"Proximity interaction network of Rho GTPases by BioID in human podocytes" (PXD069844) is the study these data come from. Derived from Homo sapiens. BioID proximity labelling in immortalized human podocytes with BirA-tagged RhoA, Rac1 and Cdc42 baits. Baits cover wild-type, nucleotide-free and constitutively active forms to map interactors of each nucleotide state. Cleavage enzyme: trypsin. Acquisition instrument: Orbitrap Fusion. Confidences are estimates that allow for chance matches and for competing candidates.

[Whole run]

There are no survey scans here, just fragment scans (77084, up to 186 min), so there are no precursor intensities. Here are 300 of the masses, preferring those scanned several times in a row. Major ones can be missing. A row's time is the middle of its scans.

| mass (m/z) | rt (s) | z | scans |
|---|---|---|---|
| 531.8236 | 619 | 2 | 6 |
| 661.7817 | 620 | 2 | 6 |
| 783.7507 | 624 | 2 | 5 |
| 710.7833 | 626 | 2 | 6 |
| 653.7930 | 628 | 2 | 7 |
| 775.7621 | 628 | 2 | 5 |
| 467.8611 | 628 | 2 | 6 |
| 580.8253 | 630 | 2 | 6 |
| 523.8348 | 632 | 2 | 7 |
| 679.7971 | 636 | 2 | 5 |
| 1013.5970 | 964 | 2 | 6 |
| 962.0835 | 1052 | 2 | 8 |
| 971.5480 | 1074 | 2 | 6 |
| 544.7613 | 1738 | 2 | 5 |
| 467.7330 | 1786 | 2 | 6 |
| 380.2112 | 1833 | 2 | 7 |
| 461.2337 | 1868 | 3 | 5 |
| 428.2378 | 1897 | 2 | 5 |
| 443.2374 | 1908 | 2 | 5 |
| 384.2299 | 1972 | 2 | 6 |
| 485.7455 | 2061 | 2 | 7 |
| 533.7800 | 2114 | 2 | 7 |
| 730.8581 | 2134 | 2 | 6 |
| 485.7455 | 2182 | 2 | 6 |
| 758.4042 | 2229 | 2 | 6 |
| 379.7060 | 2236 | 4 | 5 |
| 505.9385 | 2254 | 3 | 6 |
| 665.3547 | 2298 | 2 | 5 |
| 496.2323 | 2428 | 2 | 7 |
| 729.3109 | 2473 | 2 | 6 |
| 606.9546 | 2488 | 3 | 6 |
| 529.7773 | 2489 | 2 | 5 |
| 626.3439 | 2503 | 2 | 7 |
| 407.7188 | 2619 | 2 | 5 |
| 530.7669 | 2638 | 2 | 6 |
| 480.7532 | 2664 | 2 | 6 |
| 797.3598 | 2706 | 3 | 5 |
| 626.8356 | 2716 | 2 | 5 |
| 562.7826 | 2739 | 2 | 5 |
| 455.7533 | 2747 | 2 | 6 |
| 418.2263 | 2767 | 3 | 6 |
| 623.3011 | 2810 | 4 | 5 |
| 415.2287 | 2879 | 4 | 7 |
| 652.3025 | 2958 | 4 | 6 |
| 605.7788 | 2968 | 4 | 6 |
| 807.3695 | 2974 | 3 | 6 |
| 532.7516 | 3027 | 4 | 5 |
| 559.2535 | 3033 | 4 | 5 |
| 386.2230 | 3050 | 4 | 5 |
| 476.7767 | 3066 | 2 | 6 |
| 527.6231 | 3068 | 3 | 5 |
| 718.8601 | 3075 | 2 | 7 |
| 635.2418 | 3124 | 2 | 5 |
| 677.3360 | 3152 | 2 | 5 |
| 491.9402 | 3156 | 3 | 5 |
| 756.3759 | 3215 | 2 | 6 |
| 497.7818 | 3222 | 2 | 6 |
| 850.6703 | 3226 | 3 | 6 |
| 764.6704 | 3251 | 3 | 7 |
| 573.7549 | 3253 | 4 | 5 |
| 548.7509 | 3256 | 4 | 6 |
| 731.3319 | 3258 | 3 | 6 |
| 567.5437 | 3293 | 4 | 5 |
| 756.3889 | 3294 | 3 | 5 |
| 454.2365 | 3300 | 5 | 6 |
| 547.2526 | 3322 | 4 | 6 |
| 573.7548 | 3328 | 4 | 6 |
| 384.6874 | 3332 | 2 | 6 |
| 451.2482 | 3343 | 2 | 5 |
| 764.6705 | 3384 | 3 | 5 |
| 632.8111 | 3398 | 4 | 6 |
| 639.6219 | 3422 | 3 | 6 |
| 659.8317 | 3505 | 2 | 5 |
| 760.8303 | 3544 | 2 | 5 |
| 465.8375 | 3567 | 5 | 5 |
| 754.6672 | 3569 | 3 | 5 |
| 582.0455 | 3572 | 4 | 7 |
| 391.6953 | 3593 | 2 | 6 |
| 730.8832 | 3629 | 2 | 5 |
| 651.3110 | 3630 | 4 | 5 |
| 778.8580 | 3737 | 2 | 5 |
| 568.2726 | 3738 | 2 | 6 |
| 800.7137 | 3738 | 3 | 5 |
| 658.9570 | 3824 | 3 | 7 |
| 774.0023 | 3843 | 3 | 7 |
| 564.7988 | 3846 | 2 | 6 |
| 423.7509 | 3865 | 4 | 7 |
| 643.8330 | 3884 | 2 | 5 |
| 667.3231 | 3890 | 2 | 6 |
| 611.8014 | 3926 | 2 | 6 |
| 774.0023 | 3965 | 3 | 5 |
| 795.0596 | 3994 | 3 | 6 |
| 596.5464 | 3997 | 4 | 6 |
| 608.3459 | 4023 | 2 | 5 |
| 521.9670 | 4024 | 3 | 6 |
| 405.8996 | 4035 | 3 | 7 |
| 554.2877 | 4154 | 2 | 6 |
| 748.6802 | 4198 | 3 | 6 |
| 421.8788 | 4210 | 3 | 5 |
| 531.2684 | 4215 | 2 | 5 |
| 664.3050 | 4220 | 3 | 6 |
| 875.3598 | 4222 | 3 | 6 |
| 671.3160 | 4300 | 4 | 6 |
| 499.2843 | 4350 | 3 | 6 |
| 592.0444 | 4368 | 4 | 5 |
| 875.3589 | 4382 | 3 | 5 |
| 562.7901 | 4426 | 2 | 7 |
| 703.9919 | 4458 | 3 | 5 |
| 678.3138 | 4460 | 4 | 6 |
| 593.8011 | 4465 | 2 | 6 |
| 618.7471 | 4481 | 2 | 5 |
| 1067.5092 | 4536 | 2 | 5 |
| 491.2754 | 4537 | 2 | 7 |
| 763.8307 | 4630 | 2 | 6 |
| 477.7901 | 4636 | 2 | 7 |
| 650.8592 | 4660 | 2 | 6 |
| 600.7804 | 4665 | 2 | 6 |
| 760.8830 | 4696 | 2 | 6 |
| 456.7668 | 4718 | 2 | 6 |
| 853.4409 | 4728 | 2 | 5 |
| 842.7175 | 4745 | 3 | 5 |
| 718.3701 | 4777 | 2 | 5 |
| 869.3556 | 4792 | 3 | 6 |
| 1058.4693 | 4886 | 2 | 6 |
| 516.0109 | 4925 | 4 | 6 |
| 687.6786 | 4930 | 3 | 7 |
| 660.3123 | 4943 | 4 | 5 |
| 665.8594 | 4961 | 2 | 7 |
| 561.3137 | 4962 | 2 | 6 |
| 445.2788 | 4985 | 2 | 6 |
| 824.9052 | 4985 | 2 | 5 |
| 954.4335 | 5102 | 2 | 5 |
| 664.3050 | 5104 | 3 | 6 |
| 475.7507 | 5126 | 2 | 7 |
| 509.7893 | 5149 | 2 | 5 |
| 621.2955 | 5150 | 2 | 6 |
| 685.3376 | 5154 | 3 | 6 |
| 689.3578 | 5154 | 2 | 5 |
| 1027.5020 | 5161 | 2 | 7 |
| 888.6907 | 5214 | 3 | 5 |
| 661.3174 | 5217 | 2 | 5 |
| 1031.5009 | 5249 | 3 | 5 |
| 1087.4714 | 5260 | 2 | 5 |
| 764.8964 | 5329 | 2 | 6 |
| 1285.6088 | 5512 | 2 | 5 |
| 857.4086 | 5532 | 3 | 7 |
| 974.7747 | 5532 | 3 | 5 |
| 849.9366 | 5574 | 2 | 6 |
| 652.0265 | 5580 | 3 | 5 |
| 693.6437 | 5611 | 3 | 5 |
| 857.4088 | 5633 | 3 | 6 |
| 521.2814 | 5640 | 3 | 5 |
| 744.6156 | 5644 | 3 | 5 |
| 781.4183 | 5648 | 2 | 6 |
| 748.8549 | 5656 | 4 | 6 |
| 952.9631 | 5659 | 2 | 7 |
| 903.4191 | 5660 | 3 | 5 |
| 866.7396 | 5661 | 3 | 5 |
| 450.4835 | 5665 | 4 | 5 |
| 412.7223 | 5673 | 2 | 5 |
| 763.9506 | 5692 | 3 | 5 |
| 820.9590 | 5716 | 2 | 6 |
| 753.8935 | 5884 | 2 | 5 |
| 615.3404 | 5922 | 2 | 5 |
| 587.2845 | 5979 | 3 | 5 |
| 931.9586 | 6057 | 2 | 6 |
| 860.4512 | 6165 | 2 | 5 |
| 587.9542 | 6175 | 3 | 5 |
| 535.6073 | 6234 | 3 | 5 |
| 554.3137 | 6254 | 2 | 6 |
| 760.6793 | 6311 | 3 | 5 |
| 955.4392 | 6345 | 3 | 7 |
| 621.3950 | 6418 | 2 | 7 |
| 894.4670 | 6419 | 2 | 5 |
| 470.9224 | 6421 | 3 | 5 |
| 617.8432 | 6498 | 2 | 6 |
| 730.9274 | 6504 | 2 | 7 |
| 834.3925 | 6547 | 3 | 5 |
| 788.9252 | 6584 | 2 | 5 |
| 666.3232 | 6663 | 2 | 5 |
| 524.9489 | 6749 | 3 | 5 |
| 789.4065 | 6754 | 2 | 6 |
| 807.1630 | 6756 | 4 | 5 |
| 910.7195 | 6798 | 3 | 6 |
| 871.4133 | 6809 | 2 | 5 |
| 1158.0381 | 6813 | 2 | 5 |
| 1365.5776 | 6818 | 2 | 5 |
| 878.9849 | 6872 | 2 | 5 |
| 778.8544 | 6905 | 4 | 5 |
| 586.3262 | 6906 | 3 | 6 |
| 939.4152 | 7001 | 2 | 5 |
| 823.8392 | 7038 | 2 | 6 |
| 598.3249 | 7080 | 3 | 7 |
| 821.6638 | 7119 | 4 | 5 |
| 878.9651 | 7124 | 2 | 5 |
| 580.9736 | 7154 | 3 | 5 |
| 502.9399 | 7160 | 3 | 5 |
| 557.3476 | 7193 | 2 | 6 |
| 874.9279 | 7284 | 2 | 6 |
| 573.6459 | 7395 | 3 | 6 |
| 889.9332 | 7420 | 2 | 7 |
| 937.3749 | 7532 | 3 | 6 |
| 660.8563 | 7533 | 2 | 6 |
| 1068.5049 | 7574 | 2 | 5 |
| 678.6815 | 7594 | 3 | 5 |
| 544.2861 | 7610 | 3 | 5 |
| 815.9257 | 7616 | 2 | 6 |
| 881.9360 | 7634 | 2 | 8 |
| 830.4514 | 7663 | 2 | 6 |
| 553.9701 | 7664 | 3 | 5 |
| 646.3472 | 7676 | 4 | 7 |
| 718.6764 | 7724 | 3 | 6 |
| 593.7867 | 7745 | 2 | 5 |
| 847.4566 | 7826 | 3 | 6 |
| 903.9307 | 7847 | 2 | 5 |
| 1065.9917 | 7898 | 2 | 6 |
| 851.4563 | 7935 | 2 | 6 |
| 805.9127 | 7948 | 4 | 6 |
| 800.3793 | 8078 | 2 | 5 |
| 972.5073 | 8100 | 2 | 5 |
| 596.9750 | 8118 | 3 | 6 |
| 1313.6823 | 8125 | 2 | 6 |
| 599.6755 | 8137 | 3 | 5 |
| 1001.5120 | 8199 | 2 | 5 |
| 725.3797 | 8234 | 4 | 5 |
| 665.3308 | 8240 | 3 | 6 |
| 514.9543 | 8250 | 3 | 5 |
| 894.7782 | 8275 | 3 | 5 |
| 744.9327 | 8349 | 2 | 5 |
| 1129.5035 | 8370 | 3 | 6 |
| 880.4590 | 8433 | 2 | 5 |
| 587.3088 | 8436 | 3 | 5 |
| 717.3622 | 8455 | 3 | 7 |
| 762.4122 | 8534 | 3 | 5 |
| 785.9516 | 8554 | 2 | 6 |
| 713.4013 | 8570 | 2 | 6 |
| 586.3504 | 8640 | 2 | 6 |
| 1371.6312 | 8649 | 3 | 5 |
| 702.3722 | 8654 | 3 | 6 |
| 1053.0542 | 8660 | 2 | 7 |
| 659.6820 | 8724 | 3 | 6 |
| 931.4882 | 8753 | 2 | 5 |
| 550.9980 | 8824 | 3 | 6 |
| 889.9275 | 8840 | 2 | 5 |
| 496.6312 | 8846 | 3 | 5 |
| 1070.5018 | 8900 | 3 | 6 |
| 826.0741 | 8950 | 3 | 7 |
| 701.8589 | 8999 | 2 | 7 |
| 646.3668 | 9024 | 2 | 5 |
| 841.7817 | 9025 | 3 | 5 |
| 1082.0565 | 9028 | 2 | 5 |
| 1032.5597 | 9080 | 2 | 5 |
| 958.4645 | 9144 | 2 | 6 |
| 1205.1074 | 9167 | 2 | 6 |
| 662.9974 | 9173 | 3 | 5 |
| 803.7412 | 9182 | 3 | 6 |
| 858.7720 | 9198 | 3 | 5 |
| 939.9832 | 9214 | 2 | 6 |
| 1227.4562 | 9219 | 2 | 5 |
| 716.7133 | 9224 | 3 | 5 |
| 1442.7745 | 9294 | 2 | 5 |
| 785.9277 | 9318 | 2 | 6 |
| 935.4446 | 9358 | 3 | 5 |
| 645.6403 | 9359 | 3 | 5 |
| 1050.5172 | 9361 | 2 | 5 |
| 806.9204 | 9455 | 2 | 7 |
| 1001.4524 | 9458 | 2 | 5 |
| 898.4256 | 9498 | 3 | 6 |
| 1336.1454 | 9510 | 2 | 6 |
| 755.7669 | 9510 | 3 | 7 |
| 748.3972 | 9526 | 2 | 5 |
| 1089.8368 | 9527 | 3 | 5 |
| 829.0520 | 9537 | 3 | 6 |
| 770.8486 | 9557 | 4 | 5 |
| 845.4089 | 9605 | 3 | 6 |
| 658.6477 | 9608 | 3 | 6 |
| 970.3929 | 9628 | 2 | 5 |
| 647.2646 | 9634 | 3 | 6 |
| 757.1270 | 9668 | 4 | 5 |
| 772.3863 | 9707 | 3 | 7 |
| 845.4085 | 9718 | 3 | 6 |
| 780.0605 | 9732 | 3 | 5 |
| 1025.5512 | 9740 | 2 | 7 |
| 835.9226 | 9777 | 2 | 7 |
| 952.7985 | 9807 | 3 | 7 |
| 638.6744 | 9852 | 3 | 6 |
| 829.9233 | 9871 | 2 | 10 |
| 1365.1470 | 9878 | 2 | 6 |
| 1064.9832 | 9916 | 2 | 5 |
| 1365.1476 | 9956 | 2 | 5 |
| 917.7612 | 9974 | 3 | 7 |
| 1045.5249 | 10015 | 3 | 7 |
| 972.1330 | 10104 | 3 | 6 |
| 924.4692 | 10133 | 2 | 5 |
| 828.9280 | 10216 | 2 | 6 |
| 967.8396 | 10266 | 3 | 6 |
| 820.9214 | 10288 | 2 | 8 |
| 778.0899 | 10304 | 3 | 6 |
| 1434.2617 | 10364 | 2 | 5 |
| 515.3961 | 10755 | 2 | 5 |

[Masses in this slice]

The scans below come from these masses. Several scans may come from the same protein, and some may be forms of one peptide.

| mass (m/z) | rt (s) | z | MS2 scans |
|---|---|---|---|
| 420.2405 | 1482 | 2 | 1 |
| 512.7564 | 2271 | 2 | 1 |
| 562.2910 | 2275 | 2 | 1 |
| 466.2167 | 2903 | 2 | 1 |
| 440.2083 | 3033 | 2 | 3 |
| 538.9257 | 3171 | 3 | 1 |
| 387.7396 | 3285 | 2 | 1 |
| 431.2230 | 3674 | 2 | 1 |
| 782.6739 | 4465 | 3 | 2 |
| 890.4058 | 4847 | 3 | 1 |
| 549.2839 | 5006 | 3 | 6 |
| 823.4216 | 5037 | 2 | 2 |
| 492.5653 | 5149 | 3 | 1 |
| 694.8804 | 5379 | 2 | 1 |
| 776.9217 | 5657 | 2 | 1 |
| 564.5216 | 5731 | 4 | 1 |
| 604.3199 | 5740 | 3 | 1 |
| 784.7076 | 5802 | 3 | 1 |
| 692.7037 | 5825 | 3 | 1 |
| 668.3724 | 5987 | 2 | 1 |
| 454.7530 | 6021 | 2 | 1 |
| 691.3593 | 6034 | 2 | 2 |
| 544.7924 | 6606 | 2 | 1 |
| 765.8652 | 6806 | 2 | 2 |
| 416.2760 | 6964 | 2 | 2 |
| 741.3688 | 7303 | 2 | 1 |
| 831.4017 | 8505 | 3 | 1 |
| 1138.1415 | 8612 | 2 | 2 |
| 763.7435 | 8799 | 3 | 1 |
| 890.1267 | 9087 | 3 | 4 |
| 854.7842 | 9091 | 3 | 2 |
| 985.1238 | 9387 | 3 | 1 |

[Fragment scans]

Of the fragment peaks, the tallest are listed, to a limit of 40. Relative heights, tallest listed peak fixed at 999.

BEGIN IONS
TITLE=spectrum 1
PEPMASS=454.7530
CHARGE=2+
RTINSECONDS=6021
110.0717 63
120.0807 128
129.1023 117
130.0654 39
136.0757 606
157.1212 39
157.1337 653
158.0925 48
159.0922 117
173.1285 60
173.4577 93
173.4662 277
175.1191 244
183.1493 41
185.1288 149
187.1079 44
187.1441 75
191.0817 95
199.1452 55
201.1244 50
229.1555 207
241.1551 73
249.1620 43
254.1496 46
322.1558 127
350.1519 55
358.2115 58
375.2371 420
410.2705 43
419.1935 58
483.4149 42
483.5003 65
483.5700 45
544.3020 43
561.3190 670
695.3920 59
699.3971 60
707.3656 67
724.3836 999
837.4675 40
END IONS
Proposed sequence: ALYWSIR
P(correct): 99%
From: PH and SEC7 domain-containing protein 4 (PSD4, Q8NDX1)
Annotation: imm Y at 136.0757 | a2 at 157.1337 | y1-NH3 at 158.0925 | imm W at 159.0922 | SI-CO internal at 173.1285 | y1 at 175.1191 | b2 at 185.1288 | SI internal at 201.1244 | YW-CO internal at 322.1558 | YW internal at 350.1519 | y3-NH3 at 358.2115 | y3 at 375.2371 | y4 at 561.3190 | y5 at 724.3836 | y6 at 837.4675

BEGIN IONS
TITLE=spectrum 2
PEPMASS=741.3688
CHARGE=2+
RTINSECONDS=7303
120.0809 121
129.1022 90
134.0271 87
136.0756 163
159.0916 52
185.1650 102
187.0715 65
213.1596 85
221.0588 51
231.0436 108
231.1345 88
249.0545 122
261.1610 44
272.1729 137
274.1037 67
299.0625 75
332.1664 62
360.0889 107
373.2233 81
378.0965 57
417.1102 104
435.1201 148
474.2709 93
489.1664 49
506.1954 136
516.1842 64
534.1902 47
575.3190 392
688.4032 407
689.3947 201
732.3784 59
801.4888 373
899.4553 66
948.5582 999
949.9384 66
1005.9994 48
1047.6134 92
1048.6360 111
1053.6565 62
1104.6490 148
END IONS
Proposed sequence: C(cm)SEGVFLLTTTPR
P(correct): 99%
From: Splicing factor, proline- and glutamine-rich (SFPQ, P23246)
Annotation: imm F at 120.0809 | a1 at 134.0271 | EG internal at 187.0715 | a2 at 221.0588 | b2-H2O at 231.0436 | b2 at 249.0545 | FL internal at 261.1610 | y2 at 272.1729 | SEG internal at 274.1037 | b3-H2O at 360.0889 | y3 at 373.2233 | b3 at 378.0965 | b4-H2O at 417.1102 | b4 at 435.1201 | y4 at 474.2709 | a5 at 506.1954 | b5-H2O at 516.1842 | b5 at 534.1902 | y5 at 575.3190 | y6 at 688.4032 | y7 at 801.4888 | y8 at 948.5582 | y10 at 1104.6490

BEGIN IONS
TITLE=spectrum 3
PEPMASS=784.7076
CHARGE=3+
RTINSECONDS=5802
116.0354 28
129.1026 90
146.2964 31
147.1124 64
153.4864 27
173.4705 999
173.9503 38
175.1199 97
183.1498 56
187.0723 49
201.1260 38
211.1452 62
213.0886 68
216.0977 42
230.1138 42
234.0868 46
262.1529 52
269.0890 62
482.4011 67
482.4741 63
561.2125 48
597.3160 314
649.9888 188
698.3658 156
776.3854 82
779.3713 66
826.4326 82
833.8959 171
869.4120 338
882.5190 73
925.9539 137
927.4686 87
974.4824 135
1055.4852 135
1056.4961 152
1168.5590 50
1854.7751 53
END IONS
Proposed sequence: (pyro)-QPISC(cm)VKEEIQETQTPTHSR
P(correct): 90%
From: MKI67 FHA domain-interacting nucleolar phosphoprotein (NIFK, Q9BYG3)
Annotation: y1 at 175.1199 | y2 at 262.1529 | y5 at 597.3160 | y6 at 698.3658 | b7-H2O at 779.3713 | y7 at 826.4326 | y14-NH3++ at 833.8959 | b15-H2O++ at 869.4120 | y8 at 927.4686 | b9 at 1055.4852 | y9 at 1056.4961 | b10 at 1168.5590

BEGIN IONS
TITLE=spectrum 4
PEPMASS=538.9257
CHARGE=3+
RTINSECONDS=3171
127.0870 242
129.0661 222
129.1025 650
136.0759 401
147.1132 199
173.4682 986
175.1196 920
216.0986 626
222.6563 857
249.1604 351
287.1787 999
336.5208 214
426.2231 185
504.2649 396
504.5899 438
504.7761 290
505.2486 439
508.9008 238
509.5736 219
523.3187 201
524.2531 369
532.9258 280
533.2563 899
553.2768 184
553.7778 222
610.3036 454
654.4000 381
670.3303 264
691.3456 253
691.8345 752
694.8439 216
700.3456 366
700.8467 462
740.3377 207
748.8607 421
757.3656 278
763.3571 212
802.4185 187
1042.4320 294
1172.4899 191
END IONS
Proposed sequence: TNYNDRYDEIRR
P(correct): 99%
From: Large ribosomal subunit protein eL8 (RPL7A, P62424)
Annotation: imm Y at 136.0759 | y1 at 175.1196 | b2 at 216.0986 | y3++ at 222.6563 | y4++ at 287.1787 | y6++ at 426.2231 | y11+++ at 505.2486 | parent-H2O+++ at 532.9258 | parent-NH3+++ at 533.2563 | y8-NH3++ at 553.2768 | y8-NH3++ M+1 at 553.7778 | y9-NH3++ at 610.3036 | y10-H2O++ at 691.3456 | y10-NH3++ at 691.8345 | y10++ at 700.3456 | y10++ M+1 at 700.8467 | y11-NH3++ at 748.8607 | y11++ at 757.3656 | b8 at 1042.4320

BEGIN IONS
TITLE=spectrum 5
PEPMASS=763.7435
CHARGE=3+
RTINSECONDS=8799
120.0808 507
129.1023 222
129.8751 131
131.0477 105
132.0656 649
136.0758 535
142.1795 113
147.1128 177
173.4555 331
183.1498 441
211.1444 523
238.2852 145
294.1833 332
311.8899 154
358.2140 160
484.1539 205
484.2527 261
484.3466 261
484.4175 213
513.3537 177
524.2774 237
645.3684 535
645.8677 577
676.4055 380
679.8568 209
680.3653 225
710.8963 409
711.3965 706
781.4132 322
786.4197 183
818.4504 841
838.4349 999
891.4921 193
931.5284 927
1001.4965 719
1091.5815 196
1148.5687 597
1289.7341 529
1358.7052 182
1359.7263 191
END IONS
Proposed sequence: KQLDYLGIPLFYGSGLTEFK
P(correct): 90%
From: Serine/threonine-protein kinase VRK2 (VRK2, Q86Y07)
Annotation: b2-H2O++ at 120.0808 | y1-H2O at 129.1023 | imm Y at 136.0758 | y1 at 147.1128 | IP-CO internal at 183.1498 | IP internal at 211.1444 | y2 at 294.1833 | PLF internal at 358.2140 | y4 at 524.2774 | y12++ at 679.8568 | y7 at 781.4132 | b7 at 818.4504 | y8 at 838.4349 | b8 at 931.5284 | y9 at 1001.4965 | y10 at 1148.5687 | y12 at 1358.7052

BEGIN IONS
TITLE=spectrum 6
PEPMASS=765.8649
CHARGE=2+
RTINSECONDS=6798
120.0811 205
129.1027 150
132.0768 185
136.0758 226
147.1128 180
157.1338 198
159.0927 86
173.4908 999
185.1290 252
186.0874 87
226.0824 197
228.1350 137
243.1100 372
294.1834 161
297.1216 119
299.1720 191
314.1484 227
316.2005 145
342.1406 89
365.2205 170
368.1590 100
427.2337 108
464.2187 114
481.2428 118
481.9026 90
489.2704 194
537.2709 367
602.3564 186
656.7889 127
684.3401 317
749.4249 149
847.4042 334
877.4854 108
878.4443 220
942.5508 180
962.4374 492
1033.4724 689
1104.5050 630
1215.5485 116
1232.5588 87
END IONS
Proposed sequence: LANQAADYFGDAFK
P(correct): 99%
From: Programmed cell death 6-interacting protein (PDCD6IP, Q8WUM4)
Annotation: imm F at 120.0811 | y1-H2O at 129.1027 | imm Y at 136.0758 | y1 at 147.1128 | a2 at 157.1338 | b2 at 185.1290 | AN internal at 186.0874 | NQ internal at 243.1100 | y2 at 294.1834 | b3 at 299.1720 | ANQ internal at 314.1484 | y3 at 365.2205 | b4 at 427.2337 | b5-NH3 at 481.2428 | y5 at 537.2709 | b7 at 684.3401 | b8 at 847.4042 | y8 at 962.4374 | y9 at 1033.4724 | y10 at 1104.5050 | y11-NH3 at 1215.5485 | y11 at 1232.5588

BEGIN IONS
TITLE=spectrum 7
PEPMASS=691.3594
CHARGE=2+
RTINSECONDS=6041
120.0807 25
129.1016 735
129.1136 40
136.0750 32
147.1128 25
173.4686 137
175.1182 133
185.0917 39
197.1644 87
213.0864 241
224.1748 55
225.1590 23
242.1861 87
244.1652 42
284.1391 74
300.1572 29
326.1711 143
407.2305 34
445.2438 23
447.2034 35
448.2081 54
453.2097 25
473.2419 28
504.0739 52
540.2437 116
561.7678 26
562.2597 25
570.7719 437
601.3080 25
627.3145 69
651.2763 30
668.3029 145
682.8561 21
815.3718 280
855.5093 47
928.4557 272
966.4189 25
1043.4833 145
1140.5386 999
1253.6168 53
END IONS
Proposed sequence: KLPDIFQSYDR
P(correct): 99%
From: Protein FAM91A1 (FAM91A1, Q658Y4) (or a close relative)
Annotation: imm F at 120.0807 | imm R at 129.1136 | imm Y at 136.0750 | y1 at 175.1182 | PD-CO internal at 185.0917 | PD internal at 213.0864 | b2-H2O at 224.1748 | b2-NH3 at 225.1590 | b2 at 242.1861 | LPD internal at 326.1711 | y3 at 453.2097 | PDIF internal at 473.2419 | y4 at 540.2437 | y9-H2O++ at 561.7678 | y9-NH3++ at 562.2597 | y9++ at 570.7719 | y10++ at 627.3145 | y5-NH3 at 651.2763 | y5 at 668.3029 | y6 at 815.3718 | y7 at 928.4557 | y8 at 1043.4833 | y9 at 1140.5386 | y10 at 1253.6168

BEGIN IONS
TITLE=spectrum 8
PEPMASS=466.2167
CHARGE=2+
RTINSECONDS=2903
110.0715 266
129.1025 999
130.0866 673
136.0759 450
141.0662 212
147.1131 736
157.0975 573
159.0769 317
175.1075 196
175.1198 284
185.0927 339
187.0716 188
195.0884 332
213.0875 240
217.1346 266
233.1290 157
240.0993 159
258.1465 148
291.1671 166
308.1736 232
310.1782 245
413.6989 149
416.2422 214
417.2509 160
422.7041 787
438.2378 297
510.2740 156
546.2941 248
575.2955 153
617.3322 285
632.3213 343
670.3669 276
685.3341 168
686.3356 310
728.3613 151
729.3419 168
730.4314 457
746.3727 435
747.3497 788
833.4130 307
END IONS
Proposed sequence: SPDGHFGSK
P(correct): 99%
From: Nuclear protein localization protein 4 homolog (NPLOC4, Q8TAT6)
Annotation: imm H at 110.0715 | y1-H2O at 129.1025 | y1-NH3 at 130.0866 | y1 at 147.1131 | a2 at 157.0975 | b2 at 185.0927 | GH internal at 195.0884 | PD internal at 213.0875 | y3 at 291.1671 | y8-H2O++ at 413.6989 | y8++ at 422.7041 | y4 at 438.2378 | y5 at 575.2955 | y6 at 632.3213 | y7-H2O at 729.3419 | y7 at 747.3497

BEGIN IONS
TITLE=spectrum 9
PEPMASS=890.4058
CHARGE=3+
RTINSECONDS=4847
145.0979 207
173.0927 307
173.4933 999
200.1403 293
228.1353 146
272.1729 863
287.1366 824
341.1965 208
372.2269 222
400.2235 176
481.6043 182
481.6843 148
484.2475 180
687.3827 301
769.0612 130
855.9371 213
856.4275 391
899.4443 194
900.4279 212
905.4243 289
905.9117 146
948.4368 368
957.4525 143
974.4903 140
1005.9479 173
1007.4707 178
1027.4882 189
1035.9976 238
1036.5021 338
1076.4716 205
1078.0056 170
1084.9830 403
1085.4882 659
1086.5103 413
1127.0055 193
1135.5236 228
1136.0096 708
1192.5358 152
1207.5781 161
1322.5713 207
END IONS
Proposed sequence: TANLTGTDSPETDASASLQQNKS(ph)PR
P(correct): 85%
From: Partitioning defective 3 homolog B (PARD3B, Q8TEW8)
Annotation: a2 at 145.0979 | b2 at 173.0927 | NL-CO internal at 200.1403 | NL internal at 228.1353 | y2 at 272.1729 | b3 at 287.1366 | y3-H3PO4 at 341.1965 | a4 at 372.2269 | b4 at 400.2235 | b5-NH3 at 484.2475 | y16-H3PO4++ at 855.9371 | y17-H3PO4++ at 899.4443 | y17++ at 948.4368 | y18++ at 1005.9479 | y20-H3PO4++ at 1035.9976 | y20-H3PO4++ M+1 at 1036.5021 | y20-NH3++ at 1076.4716 | y20++ at 1084.9830 | y20++ M+1 at 1085.4882 | y21-H3PO4++ at 1086.5103 | y21-NH3++ at 1127.0055

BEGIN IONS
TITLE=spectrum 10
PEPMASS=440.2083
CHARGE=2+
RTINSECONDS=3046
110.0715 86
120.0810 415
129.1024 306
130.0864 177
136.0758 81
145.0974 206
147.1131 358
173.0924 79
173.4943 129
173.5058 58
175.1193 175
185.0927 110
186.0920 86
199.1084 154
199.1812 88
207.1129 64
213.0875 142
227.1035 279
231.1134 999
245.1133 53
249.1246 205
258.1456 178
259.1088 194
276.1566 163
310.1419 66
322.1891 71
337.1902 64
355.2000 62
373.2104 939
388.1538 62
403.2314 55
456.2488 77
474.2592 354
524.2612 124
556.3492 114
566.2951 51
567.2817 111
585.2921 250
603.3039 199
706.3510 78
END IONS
Proposed sequence: EFETPEK
P(correct): 99%
From: Nucleolar protein 58 (NOP58, Q9Y2X3)
Annotation: imm F at 120.0810 | y1-H2O at 129.1024 | y1-NH3 at 130.0864 | y1 at 147.1131 | TP internal at 199.1084 | PE internal at 227.1035 | a2 at 249.1246 | y2-H2O at 258.1456 | b2-H2O at 259.1088 | y2 at 276.1566 | y3-H2O at 355.2000 | y3 at 373.2104 | b3-H2O at 388.1538 | y4-H2O at 456.2488 | y4 at 474.2592 | y5-H2O at 585.2921 | y5 at 603.3039

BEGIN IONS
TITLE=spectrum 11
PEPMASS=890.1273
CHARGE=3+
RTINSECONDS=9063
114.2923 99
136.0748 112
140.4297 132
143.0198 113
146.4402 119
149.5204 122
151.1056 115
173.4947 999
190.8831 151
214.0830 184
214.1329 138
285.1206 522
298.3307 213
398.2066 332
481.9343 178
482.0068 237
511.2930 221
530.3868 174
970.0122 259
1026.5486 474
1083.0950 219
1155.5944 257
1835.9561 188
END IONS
Proposed sequence: no confident match

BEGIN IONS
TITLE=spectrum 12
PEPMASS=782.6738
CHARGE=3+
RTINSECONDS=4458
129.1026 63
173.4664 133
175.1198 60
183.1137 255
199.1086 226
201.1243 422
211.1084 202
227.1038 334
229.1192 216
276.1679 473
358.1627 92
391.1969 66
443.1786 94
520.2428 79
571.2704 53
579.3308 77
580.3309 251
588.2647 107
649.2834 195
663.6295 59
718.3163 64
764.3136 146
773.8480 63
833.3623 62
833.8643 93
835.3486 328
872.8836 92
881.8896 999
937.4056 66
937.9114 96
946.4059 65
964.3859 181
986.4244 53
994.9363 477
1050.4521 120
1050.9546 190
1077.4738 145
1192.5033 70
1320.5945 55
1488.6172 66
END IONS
Proposed sequence: EVEPEPTEDKDLEADEEDTR
P(correct): 99%
From: Eukaryotic translation initiation factor 2 subunit 2 (EIF2S2, P20042)
Annotation: y1 at 175.1198 | PT internal at 199.1086 | a2 at 201.1243 | b2-H2O at 211.1084 | EP internal at 227.1038 | b2 at 229.1192 | y2 at 276.1679 | b3 at 358.1627 | y3 at 391.1969 | PTED internal at 443.1786 | y4 at 520.2428 | y5 at 649.2834 | y17+++ at 663.6295 | y12++ at 718.3163 | y6 at 764.3136 | y14++ at 833.3623 | y14++ M+1 at 833.8643 | y7 at 835.3486 | y15-H2O++ at 872.8836 | y15++ at 881.8896 | y16-H2O++ at 937.4056 | y16-H2O++ M+1 at 937.9114 | y16++ at 946.4059 | y8 at 964.3859 | y17-NH3++ at 986.4244 | y17++ at 994.9363 | y18-H2O++ at 1050.4521 | y18-NH3++ at 1050.9546 | y9 at 1077.4738 | y10 at 1192.5033 | y11 at 1320.5945

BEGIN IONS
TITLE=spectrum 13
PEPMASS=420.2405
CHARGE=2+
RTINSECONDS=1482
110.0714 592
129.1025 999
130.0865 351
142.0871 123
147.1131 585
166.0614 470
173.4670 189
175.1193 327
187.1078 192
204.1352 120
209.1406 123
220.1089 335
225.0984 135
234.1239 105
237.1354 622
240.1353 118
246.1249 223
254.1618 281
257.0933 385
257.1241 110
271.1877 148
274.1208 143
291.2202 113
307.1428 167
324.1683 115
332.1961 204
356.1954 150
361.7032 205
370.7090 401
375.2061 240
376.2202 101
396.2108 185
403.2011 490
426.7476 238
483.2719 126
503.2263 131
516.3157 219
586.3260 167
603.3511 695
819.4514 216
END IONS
Proposed sequence: VHSLAGQK
P(correct): 99%
From: Partitioning defective 3 homolog B (PARD3B, Q8TEW8)
Annotation: imm H at 110.0714 | y1-H2O at 129.1025 | y1-NH3 at 130.0865 | y1 at 147.1131 | a2 at 209.1406 | b2 at 237.1354 | AGQ internal at 257.1241 | b3 at 324.1683 | y3 at 332.1961 | y7-H2O++ at 361.7032 | y7++ at 370.7090 | y5 at 516.3157 | y6-NH3 at 586.3260 | y6 at 603.3511

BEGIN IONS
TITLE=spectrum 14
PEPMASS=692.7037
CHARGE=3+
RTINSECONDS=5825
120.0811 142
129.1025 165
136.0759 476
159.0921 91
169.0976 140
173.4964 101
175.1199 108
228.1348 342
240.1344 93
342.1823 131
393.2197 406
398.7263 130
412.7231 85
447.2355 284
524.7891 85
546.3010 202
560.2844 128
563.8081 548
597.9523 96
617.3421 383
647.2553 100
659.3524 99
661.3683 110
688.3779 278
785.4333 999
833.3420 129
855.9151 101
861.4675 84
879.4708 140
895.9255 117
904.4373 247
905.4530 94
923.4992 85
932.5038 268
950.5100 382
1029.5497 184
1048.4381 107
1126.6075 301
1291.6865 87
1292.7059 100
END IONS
Proposed sequence: INLAAATHSAPPFPAAVGSQR
P(correct): 99%
From: PH and SEC7 domain-containing protein 4 (PSD4, Q8NDX1)
Annotation: imm F at 120.0811 | AP internal at 169.0976 | y1 at 175.1199 | b2 at 228.1348 | PAA internal at 240.1344 | PPF internal at 342.1823 | y8++ at 393.2197 | y4 at 447.2355 | y5 at 546.3010 | y11++ at 563.8081 | y6 at 617.3421 | y7 at 688.3779 | y8 at 785.4333 | b9-H2O at 861.4675 | b9 at 879.4708 | y9 at 932.5038 | b10 at 950.5100 | y10 at 1029.5497 | y11 at 1126.6075 | b13 at 1291.6865

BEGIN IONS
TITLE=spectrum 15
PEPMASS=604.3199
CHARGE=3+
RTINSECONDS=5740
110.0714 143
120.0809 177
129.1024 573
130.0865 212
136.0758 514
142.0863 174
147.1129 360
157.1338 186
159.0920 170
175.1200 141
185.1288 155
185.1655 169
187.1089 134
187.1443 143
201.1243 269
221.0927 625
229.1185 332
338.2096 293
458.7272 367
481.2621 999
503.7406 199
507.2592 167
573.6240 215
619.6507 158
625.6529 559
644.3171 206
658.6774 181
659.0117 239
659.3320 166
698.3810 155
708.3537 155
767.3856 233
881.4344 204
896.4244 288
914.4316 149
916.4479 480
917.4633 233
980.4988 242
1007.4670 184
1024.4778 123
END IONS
Proposed sequence: K(cm)GQVINLDQLHSSWK
P(correct): 40%
From: Protein FAM91A1 (FAM91A1, Q658Y4), if the peptide is right
Annotation: imm H at 110.0714 | y1-H2O at 129.1024 | y1-NH3 at 130.0865 | y1 at 147.1129 | imm W at 159.0920 | y4 at 507.2592 | y5 at 644.3171 | b6 at 698.3810

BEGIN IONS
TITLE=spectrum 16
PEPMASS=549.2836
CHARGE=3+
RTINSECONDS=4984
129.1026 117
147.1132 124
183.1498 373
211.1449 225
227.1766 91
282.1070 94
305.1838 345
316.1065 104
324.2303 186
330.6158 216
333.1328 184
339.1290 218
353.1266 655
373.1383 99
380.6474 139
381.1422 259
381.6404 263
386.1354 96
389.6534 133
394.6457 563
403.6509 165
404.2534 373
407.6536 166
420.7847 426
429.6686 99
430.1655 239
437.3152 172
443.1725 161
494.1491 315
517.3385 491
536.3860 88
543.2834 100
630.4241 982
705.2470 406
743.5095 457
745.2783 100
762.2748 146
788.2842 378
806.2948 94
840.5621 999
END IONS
Proposed sequence: DEETGLC(cm)LLPLKEK
P(correct): 90%
From: Desmoplakin (DSP, P15924)
Annotation: y1-H2O at 129.1026 | y1 at 147.1132 | LLP internal at 324.2303 | y3 at 404.2534 | y7++ at 420.7847 | LLPL internal at 437.3152 | y4 at 517.3385 | parent-H2O+++ at 543.2834 | b7-H2O at 788.2842 | b7 at 806.2948 | y7 at 840.5621

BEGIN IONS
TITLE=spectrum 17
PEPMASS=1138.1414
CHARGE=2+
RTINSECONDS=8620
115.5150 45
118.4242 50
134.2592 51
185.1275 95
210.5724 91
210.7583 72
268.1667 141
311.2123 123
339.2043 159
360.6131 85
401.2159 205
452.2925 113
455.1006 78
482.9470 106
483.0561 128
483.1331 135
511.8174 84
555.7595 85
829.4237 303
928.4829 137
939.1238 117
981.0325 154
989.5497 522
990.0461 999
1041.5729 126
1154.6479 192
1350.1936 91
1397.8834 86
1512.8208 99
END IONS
Proposed sequence: IAIPGLAGAGNSVLLVSNLNPER
P(correct): 90%
From: Polypyrimidine tract-binding protein 1 (PTBP1, P26599)
Annotation: b2 at 185.1275 | IPG internal at 268.1667 | AIPG internal at 339.2043 | y3 at 401.2159 | b5 at 452.2925 | y7 at 829.4237 | y8 at 928.4829 | y20-NH3++ at 981.0325 | y20++ at 989.5497 | y20++ M+1 at 990.0461 | y9 at 1041.5729 | y10 at 1154.6479

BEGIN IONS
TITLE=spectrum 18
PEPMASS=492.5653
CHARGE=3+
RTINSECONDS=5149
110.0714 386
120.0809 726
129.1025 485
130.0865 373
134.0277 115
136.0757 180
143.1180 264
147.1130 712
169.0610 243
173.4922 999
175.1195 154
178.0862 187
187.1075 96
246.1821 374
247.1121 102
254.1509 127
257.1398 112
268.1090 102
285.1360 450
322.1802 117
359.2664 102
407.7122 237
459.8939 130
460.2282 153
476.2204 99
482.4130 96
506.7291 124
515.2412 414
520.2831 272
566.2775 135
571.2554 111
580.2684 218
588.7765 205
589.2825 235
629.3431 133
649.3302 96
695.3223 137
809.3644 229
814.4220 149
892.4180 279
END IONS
Proposed sequence: EGLFHENEC(cm)IVK
P(correct): 99%
From: Partitioning defective 3 homolog B (PARD3B, Q8TEW8)
Annotation: imm H at 110.0714 | imm F at 120.0809 | y1-H2O at 129.1025 | y1-NH3 at 130.0865 | y1 at 147.1130 | b2-H2O at 169.0610 | y2 at 246.1821 | FH-CO internal at 257.1398 | FH internal at 285.1360 | y3 at 359.2664 | y8-NH3++ at 506.7291 | y8++ at 515.2412 | y4 at 520.2831 | b5-H2O at 566.2775 | y9-NH3++ at 580.2684 | y9++ at 588.7765 | y9++ M+1 at 589.2825 | y5 at 649.3302 | b6-H2O at 695.3223 | b7-H2O at 809.3644 | y7 at 892.4180

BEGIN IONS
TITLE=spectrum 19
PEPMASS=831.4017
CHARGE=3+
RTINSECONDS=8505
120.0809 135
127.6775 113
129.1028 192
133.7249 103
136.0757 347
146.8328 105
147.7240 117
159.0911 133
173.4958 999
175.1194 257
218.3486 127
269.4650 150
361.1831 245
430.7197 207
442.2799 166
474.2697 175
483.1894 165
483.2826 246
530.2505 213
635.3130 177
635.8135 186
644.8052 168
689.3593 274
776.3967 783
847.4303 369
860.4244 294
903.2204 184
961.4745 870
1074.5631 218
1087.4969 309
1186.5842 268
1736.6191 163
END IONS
Proposed sequence: VDLQHLC(cm)GYVTMLNASSQLADR
P(correct): 90%
From: Protein FAM91A1 (FAM91A1, Q658Y4)
Annotation: imm Y at 136.0757 | y1 at 175.1194 | y3 at 361.1831 | y4 at 474.2697 | y6 at 689.3593 | y7 at 776.3967 | y8 at 847.4303 | y9 at 961.4745 | y10 at 1074.5631 | b9 at 1087.4969

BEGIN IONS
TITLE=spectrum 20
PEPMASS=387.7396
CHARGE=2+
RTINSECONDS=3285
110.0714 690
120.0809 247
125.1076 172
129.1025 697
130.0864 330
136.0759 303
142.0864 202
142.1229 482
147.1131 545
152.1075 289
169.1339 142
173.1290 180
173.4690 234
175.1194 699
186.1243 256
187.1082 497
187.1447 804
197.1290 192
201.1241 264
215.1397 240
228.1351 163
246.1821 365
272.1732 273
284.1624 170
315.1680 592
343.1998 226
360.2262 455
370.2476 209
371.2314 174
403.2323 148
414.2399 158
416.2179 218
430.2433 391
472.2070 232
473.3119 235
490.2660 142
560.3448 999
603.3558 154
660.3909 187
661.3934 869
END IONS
Proposed sequence: LTSLNVK
P(correct): 95%
From: Polypyrimidine tract-binding protein 1 (PTBP1, P26599) (or a close relative)
Annotation: y1-H2O at 129.1025 | y1-NH3 at 130.0864 | y1 at 147.1131 | a2 at 187.1447 | b2-H2O at 197.1290 | b2 at 215.1397 | y2 at 246.1821 | b3-H2O at 284.1624 | SLN internal at 315.1680 | y3-NH3 at 343.1998 | y3 at 360.2262 | SLNV internal at 414.2399 | TSLN internal at 416.2179 | y4 at 473.3119 | y5 at 560.3448 | y6 at 661.3934

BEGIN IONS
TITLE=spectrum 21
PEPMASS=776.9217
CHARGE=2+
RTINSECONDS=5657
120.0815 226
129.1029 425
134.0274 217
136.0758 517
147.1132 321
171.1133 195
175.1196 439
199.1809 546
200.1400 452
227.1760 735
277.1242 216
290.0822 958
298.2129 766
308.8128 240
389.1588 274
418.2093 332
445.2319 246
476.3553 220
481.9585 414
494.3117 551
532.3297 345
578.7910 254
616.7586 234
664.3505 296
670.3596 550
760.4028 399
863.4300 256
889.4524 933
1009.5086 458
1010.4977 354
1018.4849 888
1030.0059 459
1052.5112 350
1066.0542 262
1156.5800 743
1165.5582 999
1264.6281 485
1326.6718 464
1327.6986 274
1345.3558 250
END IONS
Proposed sequence: LIAVFEEQEPLHK
P(correct): 99%
From: Partitioning defective 3 homolog B (PARD3B, Q8TEW8)
Annotation: imm F at 120.0815 | y1-H2O at 129.1029 | y1 at 147.1132 | a2 at 199.1809 | b2 at 227.1760 | b3 at 298.2129 | y4 at 494.3117 | y9++ at 578.7910 | y7-NH3 at 863.4300 | y8 at 1009.5086 | b10 at 1156.5800 | y11 at 1326.6718

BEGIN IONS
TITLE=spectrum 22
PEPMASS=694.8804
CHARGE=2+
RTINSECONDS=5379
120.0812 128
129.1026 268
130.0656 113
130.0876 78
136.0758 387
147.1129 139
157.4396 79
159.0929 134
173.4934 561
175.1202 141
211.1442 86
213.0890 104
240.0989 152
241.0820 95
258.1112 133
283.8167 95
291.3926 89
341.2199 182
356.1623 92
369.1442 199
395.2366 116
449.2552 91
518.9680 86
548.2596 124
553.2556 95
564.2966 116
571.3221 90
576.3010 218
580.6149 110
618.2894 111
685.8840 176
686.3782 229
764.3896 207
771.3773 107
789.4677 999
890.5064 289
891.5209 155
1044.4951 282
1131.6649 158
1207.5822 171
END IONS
Proposed sequence: QEQLTPGVVYVR
P(correct): 75%
From: MKI67 FHA domain-interacting nucleolar phosphoprotein (NIFK, Q9BYG3), if the peptide is right
Annotation: imm Y at 136.0758 | y1 at 175.1202 | b2-H2O at 240.0989 | b2-NH3 at 241.0820 | b2 at 258.1112 | b3-NH3 at 369.1442 | y7++ at 395.2366 | parent-H2O++ at 685.8840 | parent-NH3++ at 686.3782 | y7 at 789.4677 | y8 at 890.5064 | y10 at 1131.6649

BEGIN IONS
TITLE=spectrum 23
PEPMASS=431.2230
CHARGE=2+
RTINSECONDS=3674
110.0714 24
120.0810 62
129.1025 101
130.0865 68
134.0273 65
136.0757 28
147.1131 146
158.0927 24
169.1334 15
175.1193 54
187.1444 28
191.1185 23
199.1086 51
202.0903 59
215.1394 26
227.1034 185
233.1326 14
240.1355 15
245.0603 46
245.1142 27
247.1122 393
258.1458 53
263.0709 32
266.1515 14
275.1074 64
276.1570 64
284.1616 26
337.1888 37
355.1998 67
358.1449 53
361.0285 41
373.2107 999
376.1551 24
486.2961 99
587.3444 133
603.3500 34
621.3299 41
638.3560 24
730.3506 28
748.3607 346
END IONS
Proposed sequence: IC(cm)TLPEK
P(correct): 99%
From: Protein FAM91A1 (FAM91A1, Q658Y4)
Annotation: y1-H2O at 129.1025 | y1-NH3 at 130.0865 | y1 at 147.1131 | TL-CO internal at 187.1444 | PE-CO internal at 199.1086 | TL internal at 215.1394 | PE internal at 227.1034 | C(cm)T-H2O internal at 245.0603 | a2 at 247.1122 | y2-H2O at 258.1458 | C(cm)T internal at 263.0709 | b2 at 275.1074 | y2 at 276.1570 | y3-H2O at 355.1998 | b3-H2O at 358.1449 | y3 at 373.2107 | b3 at 376.1551 | y4 at 486.2961 | y5 at 587.3444 | y6-H2O at 730.3506 | y6 at 748.3607

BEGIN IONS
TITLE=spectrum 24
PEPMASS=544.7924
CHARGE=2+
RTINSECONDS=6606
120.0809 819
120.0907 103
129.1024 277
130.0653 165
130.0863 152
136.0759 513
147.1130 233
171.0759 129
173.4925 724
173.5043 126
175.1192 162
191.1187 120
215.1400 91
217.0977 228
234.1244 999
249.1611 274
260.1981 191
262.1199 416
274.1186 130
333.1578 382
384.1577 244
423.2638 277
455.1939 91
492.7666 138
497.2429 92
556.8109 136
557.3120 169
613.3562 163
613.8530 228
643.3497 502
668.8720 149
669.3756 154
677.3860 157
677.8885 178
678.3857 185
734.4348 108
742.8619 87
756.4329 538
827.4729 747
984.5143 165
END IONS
Proposed sequence: NFAIGYYLK
P(correct): 99%
From: Glutaminase kidney isoform, mitochondrial (GLS, O94925)
Annotation: imm F at 120.0809 | y1-H2O at 129.1024 | y1-NH3 at 130.0863 | imm Y at 136.0759 | y1 at 147.1130 | a2 at 234.1244 | y2 at 260.1981 | b2 at 262.1199 | b3 at 333.1578 | GYY internal at 384.1577 | y3 at 423.2638 | IGYY internal at 497.2429 | y5 at 643.3497 | y6 at 756.4329 | y7 at 827.4729

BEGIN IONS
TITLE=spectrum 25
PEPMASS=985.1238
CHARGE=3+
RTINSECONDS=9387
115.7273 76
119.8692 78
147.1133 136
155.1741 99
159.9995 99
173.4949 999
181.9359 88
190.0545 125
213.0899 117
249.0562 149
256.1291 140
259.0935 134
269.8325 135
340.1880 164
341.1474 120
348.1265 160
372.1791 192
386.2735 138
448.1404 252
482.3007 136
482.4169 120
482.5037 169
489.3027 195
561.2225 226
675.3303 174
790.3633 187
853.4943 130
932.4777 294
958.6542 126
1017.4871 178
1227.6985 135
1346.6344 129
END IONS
Proposed sequence: SC(cm)VLFNC(cm)AALASQIAAEQNLDNDEGLK
P(correct): 60%
From: Programmed cell death 6-interacting protein (PDCD6IP, Q8WUM4), if the peptide is right
Annotation: y1 at 147.1133 | b2 at 249.0562 | b3 at 348.1265 | y6 at 675.3303 | y7 at 790.3633 | y9 at 1017.4871

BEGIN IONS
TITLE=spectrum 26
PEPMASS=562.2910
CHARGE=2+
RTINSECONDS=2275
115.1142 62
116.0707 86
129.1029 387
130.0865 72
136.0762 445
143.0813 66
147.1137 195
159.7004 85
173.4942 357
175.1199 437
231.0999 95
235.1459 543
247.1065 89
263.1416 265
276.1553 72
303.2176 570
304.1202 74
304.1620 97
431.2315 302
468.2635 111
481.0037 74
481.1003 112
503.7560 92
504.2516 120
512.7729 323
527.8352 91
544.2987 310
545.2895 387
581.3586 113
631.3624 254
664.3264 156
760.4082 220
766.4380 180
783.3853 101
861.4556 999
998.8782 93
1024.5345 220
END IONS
Proposed sequence: VYTENVDKR
P(correct): 99%
From: Extended synaptotagmin-2 (ESYT2, A0FGR8)
Annotation: imm Y at 136.0762 | y1 at 175.1199 | TE internal at 231.0999 | a2 at 235.1459 | b2 at 263.1416 | y2 at 303.2176 | y7++ at 431.2315 | y8-H2O++ at 503.7560 | y8-NH3++ at 504.2516 | y8++ at 512.7729 | y5 at 631.3624 | y6 at 760.4082 | y7 at 861.4556 | y8 at 1024.5345

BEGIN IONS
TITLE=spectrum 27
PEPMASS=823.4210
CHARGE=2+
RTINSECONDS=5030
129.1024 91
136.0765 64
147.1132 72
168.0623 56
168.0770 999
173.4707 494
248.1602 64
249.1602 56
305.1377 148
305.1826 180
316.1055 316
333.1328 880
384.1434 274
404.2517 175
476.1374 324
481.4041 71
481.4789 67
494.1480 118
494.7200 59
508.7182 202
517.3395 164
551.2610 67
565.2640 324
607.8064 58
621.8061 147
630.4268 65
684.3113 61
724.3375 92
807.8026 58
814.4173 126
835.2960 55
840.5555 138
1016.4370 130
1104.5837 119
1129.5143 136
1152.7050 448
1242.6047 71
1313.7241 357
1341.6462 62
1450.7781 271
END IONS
Same neutral mass as scan 16, at another charge. Shared peaks include scan 16's y1, y3, y4 and y7.
Proposed sequence: DEETGLC(cm)LLPLKEK
P(correct): 90%
From: Desmoplakin (DSP, P15924)
Annotation: y1-H2O at 129.1024 | y1 at 147.1132 | y3 at 404.2517 | y4 at 517.3395 | parent-H2O++ at 814.4173 | y7 at 840.5555 | b10 at 1129.5143 | b11 at 1242.6047

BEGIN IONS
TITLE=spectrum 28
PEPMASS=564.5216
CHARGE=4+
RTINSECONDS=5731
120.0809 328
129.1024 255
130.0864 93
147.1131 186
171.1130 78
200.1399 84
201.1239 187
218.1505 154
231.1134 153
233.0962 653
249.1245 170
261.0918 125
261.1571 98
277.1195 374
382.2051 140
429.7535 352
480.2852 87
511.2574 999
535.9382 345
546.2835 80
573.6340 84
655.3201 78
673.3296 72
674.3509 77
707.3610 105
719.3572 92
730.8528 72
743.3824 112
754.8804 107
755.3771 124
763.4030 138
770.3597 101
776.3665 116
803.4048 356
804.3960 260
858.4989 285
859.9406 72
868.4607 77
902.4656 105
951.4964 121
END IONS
Proposed sequence: C(cm)VFELPAENDKPHDVEINK
P(correct): 90%
From: Vesicle-associated membrane protein-associated protein B/C (VAPB, O95292)
Annotation: imm F at 120.0809 | y1-H2O at 129.1024 | y1-NH3 at 130.0864 | y1 at 147.1131 | a2 at 233.0962 | b2 at 261.0918 | y2 at 261.1571 | y14+++ at 535.9382 | y15+++ at 573.6340 | y12++ at 719.3572 | y13++ at 754.8804 | y13++ M+1 at 755.3771 | y14++ at 803.4048 | y15++ at 859.9406 | y8 at 951.4964

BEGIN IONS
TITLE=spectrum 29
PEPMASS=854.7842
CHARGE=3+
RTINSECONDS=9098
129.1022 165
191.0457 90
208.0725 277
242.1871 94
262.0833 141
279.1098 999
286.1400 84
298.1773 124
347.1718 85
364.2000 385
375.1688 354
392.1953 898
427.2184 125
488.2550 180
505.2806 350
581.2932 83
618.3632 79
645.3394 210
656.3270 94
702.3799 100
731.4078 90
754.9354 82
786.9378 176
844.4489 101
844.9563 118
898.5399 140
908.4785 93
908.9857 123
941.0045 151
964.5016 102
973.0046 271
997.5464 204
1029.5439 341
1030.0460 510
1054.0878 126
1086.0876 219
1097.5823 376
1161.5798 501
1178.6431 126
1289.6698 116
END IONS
Proposed sequence: not identified

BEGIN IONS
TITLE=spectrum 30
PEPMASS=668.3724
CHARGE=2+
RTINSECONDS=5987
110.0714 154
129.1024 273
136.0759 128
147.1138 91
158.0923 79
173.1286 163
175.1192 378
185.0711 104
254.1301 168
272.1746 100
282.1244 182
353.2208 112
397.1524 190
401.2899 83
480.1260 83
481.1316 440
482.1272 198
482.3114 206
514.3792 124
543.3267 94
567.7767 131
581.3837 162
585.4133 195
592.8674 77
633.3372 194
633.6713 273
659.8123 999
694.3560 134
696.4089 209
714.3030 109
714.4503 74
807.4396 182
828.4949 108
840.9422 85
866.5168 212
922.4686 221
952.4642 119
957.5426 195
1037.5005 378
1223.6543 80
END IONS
Proposed sequence: AVPDSERVIPPR
P(correct): 90%
From: Serine/threonine-protein phosphatase 6 catalytic subunit (PPP6C, O00743)
Annotation: y1-NH3 at 158.0923 | y1 at 175.1192 | y2 at 272.1746 | y4 at 482.3114 | y5 at 581.3837 | y7 at 866.5168

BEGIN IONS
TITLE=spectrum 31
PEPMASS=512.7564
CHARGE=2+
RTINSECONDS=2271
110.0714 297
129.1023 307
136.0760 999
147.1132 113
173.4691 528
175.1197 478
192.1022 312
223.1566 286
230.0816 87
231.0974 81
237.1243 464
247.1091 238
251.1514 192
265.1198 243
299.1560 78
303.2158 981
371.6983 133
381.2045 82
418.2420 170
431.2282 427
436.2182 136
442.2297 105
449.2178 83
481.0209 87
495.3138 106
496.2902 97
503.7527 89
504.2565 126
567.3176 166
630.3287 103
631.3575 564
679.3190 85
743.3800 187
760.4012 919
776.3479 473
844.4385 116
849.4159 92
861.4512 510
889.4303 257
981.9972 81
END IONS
Against scan 26, this peptide measures about 99.07 Da lighter. Recurring here: scan 26's y1, y2, y5, y6, y7 and y7++.
Proposed sequence: YTENVDKR
P(correct): 99%
From: Extended synaptotagmin-2 (ESYT2, A0FGR8)
Annotation: imm Y at 136.0760 | y1 at 175.1197 | TE internal at 231.0974 | a2 at 237.1243 | b2-H2O at 247.1091 | b2 at 265.1198 | y2 at 303.2158 | y6-H2O++ at 371.6983 | y3 at 418.2420 | y7++ at 431.2282 | parent-H2O++ at 503.7527 | y5 at 631.3575 | y6-NH3 at 743.3800 | y6 at 760.4012 | y7 at 861.4512

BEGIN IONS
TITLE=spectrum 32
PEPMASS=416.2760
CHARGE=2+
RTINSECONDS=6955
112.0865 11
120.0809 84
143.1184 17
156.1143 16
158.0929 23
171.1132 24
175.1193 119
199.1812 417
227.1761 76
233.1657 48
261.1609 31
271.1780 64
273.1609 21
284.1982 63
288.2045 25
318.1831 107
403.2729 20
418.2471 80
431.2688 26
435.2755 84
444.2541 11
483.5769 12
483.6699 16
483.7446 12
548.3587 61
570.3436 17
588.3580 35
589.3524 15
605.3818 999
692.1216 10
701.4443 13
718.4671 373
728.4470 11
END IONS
Proposed sequence: ILGLFIR
P(correct): 99%
From: Partitioning defective 3 homolog B (PARD3B, Q8TEW8)
Annotation: imm R-NH3 at 112.0865 | imm F at 120.0809 | LG-CO internal at 143.1184 | y1-NH3 at 158.0929 | LG internal at 171.1132 | y1 at 175.1193 | a2 at 199.1812 | b2 at 227.1761 | LF-CO internal at 233.1657 | LF internal at 261.1609 | y2-NH3 at 271.1780 | b3 at 284.1982 | y2 at 288.2045 | GLF internal at 318.1831 | y3-NH3 at 418.2471 | LGLF internal at 431.2688 | y3 at 435.2755 | y4 at 548.3587 | y5-NH3 at 588.3580 | y5 at 605.3818 | y6-NH3 at 701.4443 | y6 at 718.4671

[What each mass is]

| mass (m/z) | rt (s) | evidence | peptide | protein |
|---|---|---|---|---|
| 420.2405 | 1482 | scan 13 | VHSLAGQK | PARD3B |
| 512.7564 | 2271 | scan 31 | YTENVDKR | ESYT2 |
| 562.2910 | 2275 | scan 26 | VYTENVDKR | ESYT2 |
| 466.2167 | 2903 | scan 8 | SPDGHFGSK | NPLOC4 |
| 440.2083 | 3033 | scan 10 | EFETPEK | NOP58 |
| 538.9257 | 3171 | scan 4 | TNYNDRYDEIRR | RPL7A |
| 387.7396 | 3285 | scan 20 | LTSLNVK | PTBP1 (or a close relative) |
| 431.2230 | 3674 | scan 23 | IC(cm)TLPEK | FAM91A1 |
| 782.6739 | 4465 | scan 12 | EVEPEPTEDKDLEADEEDTR | EIF2S2 |
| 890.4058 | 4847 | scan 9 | TANLTGTDSPETDASASLQQNKS(ph)PR | PARD3B |
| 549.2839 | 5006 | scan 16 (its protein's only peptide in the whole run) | DEETGLC(cm)LLPLKEK | DSP (rests on one peptide) |
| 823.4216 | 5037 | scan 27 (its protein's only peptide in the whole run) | DEETGLC(cm)LLPLKEK | DSP (rests on one peptide) |
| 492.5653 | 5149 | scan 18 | EGLFHENEC(cm)IVK | PARD3B |
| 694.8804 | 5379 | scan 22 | QEQLTPGVVYVR (uncertain) | NIFK, if the peptide is right |
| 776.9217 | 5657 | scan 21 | LIAVFEEQEPLHK | PARD3B |
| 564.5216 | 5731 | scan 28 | C(cm)VFELPAENDKPHDVEINK | VAPB |
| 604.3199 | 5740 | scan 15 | K(cm)GQVINLDQLHSSWK (only a guess) | FAM91A1, if the peptide is right |
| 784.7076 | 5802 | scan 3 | (pyro)-QPISC(cm)VKEEIQETQTPTHSR | NIFK |
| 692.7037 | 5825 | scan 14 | INLAAATHSAPPFPAAVGSQR | PSD4 |
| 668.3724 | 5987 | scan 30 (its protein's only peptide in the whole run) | AVPDSERVIPPR | PPP6C (rests on one peptide) |
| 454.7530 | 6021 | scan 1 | ALYWSIR | PSD4 |
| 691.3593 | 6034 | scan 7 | KLPDIFQSYDR | FAM91A1 (or a close relative) |
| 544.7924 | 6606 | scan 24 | NFAIGYYLK | GLS |
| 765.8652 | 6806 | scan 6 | LANQAADYFGDAFK | PDCD6IP |
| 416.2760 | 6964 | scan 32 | ILGLFIR | PARD3B |
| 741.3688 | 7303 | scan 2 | C(cm)SEGVFLLTTTPR | SFPQ |
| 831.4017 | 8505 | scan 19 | VDLQHLC(cm)GYVTMLNASSQLADR | FAM91A1 |
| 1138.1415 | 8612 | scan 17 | IAIPGLAGAGNSVLLVSNLNPER | PTBP1 |
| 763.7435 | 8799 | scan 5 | KQLDYLGIPLFYGSGLTEFK | VRK2 |
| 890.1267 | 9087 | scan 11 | no label | - |
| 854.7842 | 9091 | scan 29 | no label | - |
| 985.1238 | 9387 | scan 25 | SC(cm)VLFNC(cm)AALASQIAAEQNLDNDEGLK (uncertain) | PDCD6IP, if the peptide is right |

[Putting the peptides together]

- Scans 1 and 14: 2 peptides of PH and SEC7 domain-containing protein 4 (PSD4, Q8NDX1). These scans cover residues 728-734 and 887-907 of its 1056 residues.
- Scans 7, 19 and 23: 3 peptides of Protein FAM91A1 (FAM91A1, Q658Y4). These scans cover residues 184-190, 559-569 and 647-668 of its 838 residues. 1 of the peptides could also come from a close relative. Scan 15 may belong here too.
- Scans 9, 13, 18, 21 and 32: 5 peptides of Partitioning defective 3 homolog B (PARD3B, Q8TEW8). These scans cover residues 75-87, 228-234, 245-256, 330-354 and 720-727 of its 1205 residues.
- Scans 17 and 20: 2 peptides of Polypyrimidine tract-binding protein 1 (PTBP1, P26599). These scans cover residues 260-266 and 352-374 of its 557 residues. 1 of the peptides could also come from a close relative.
- Scans 26 and 31: 2 peptides of Extended synaptotagmin-2 (ESYT2, A0FGR8). These scans cover residues 254-262 of its 921 residues.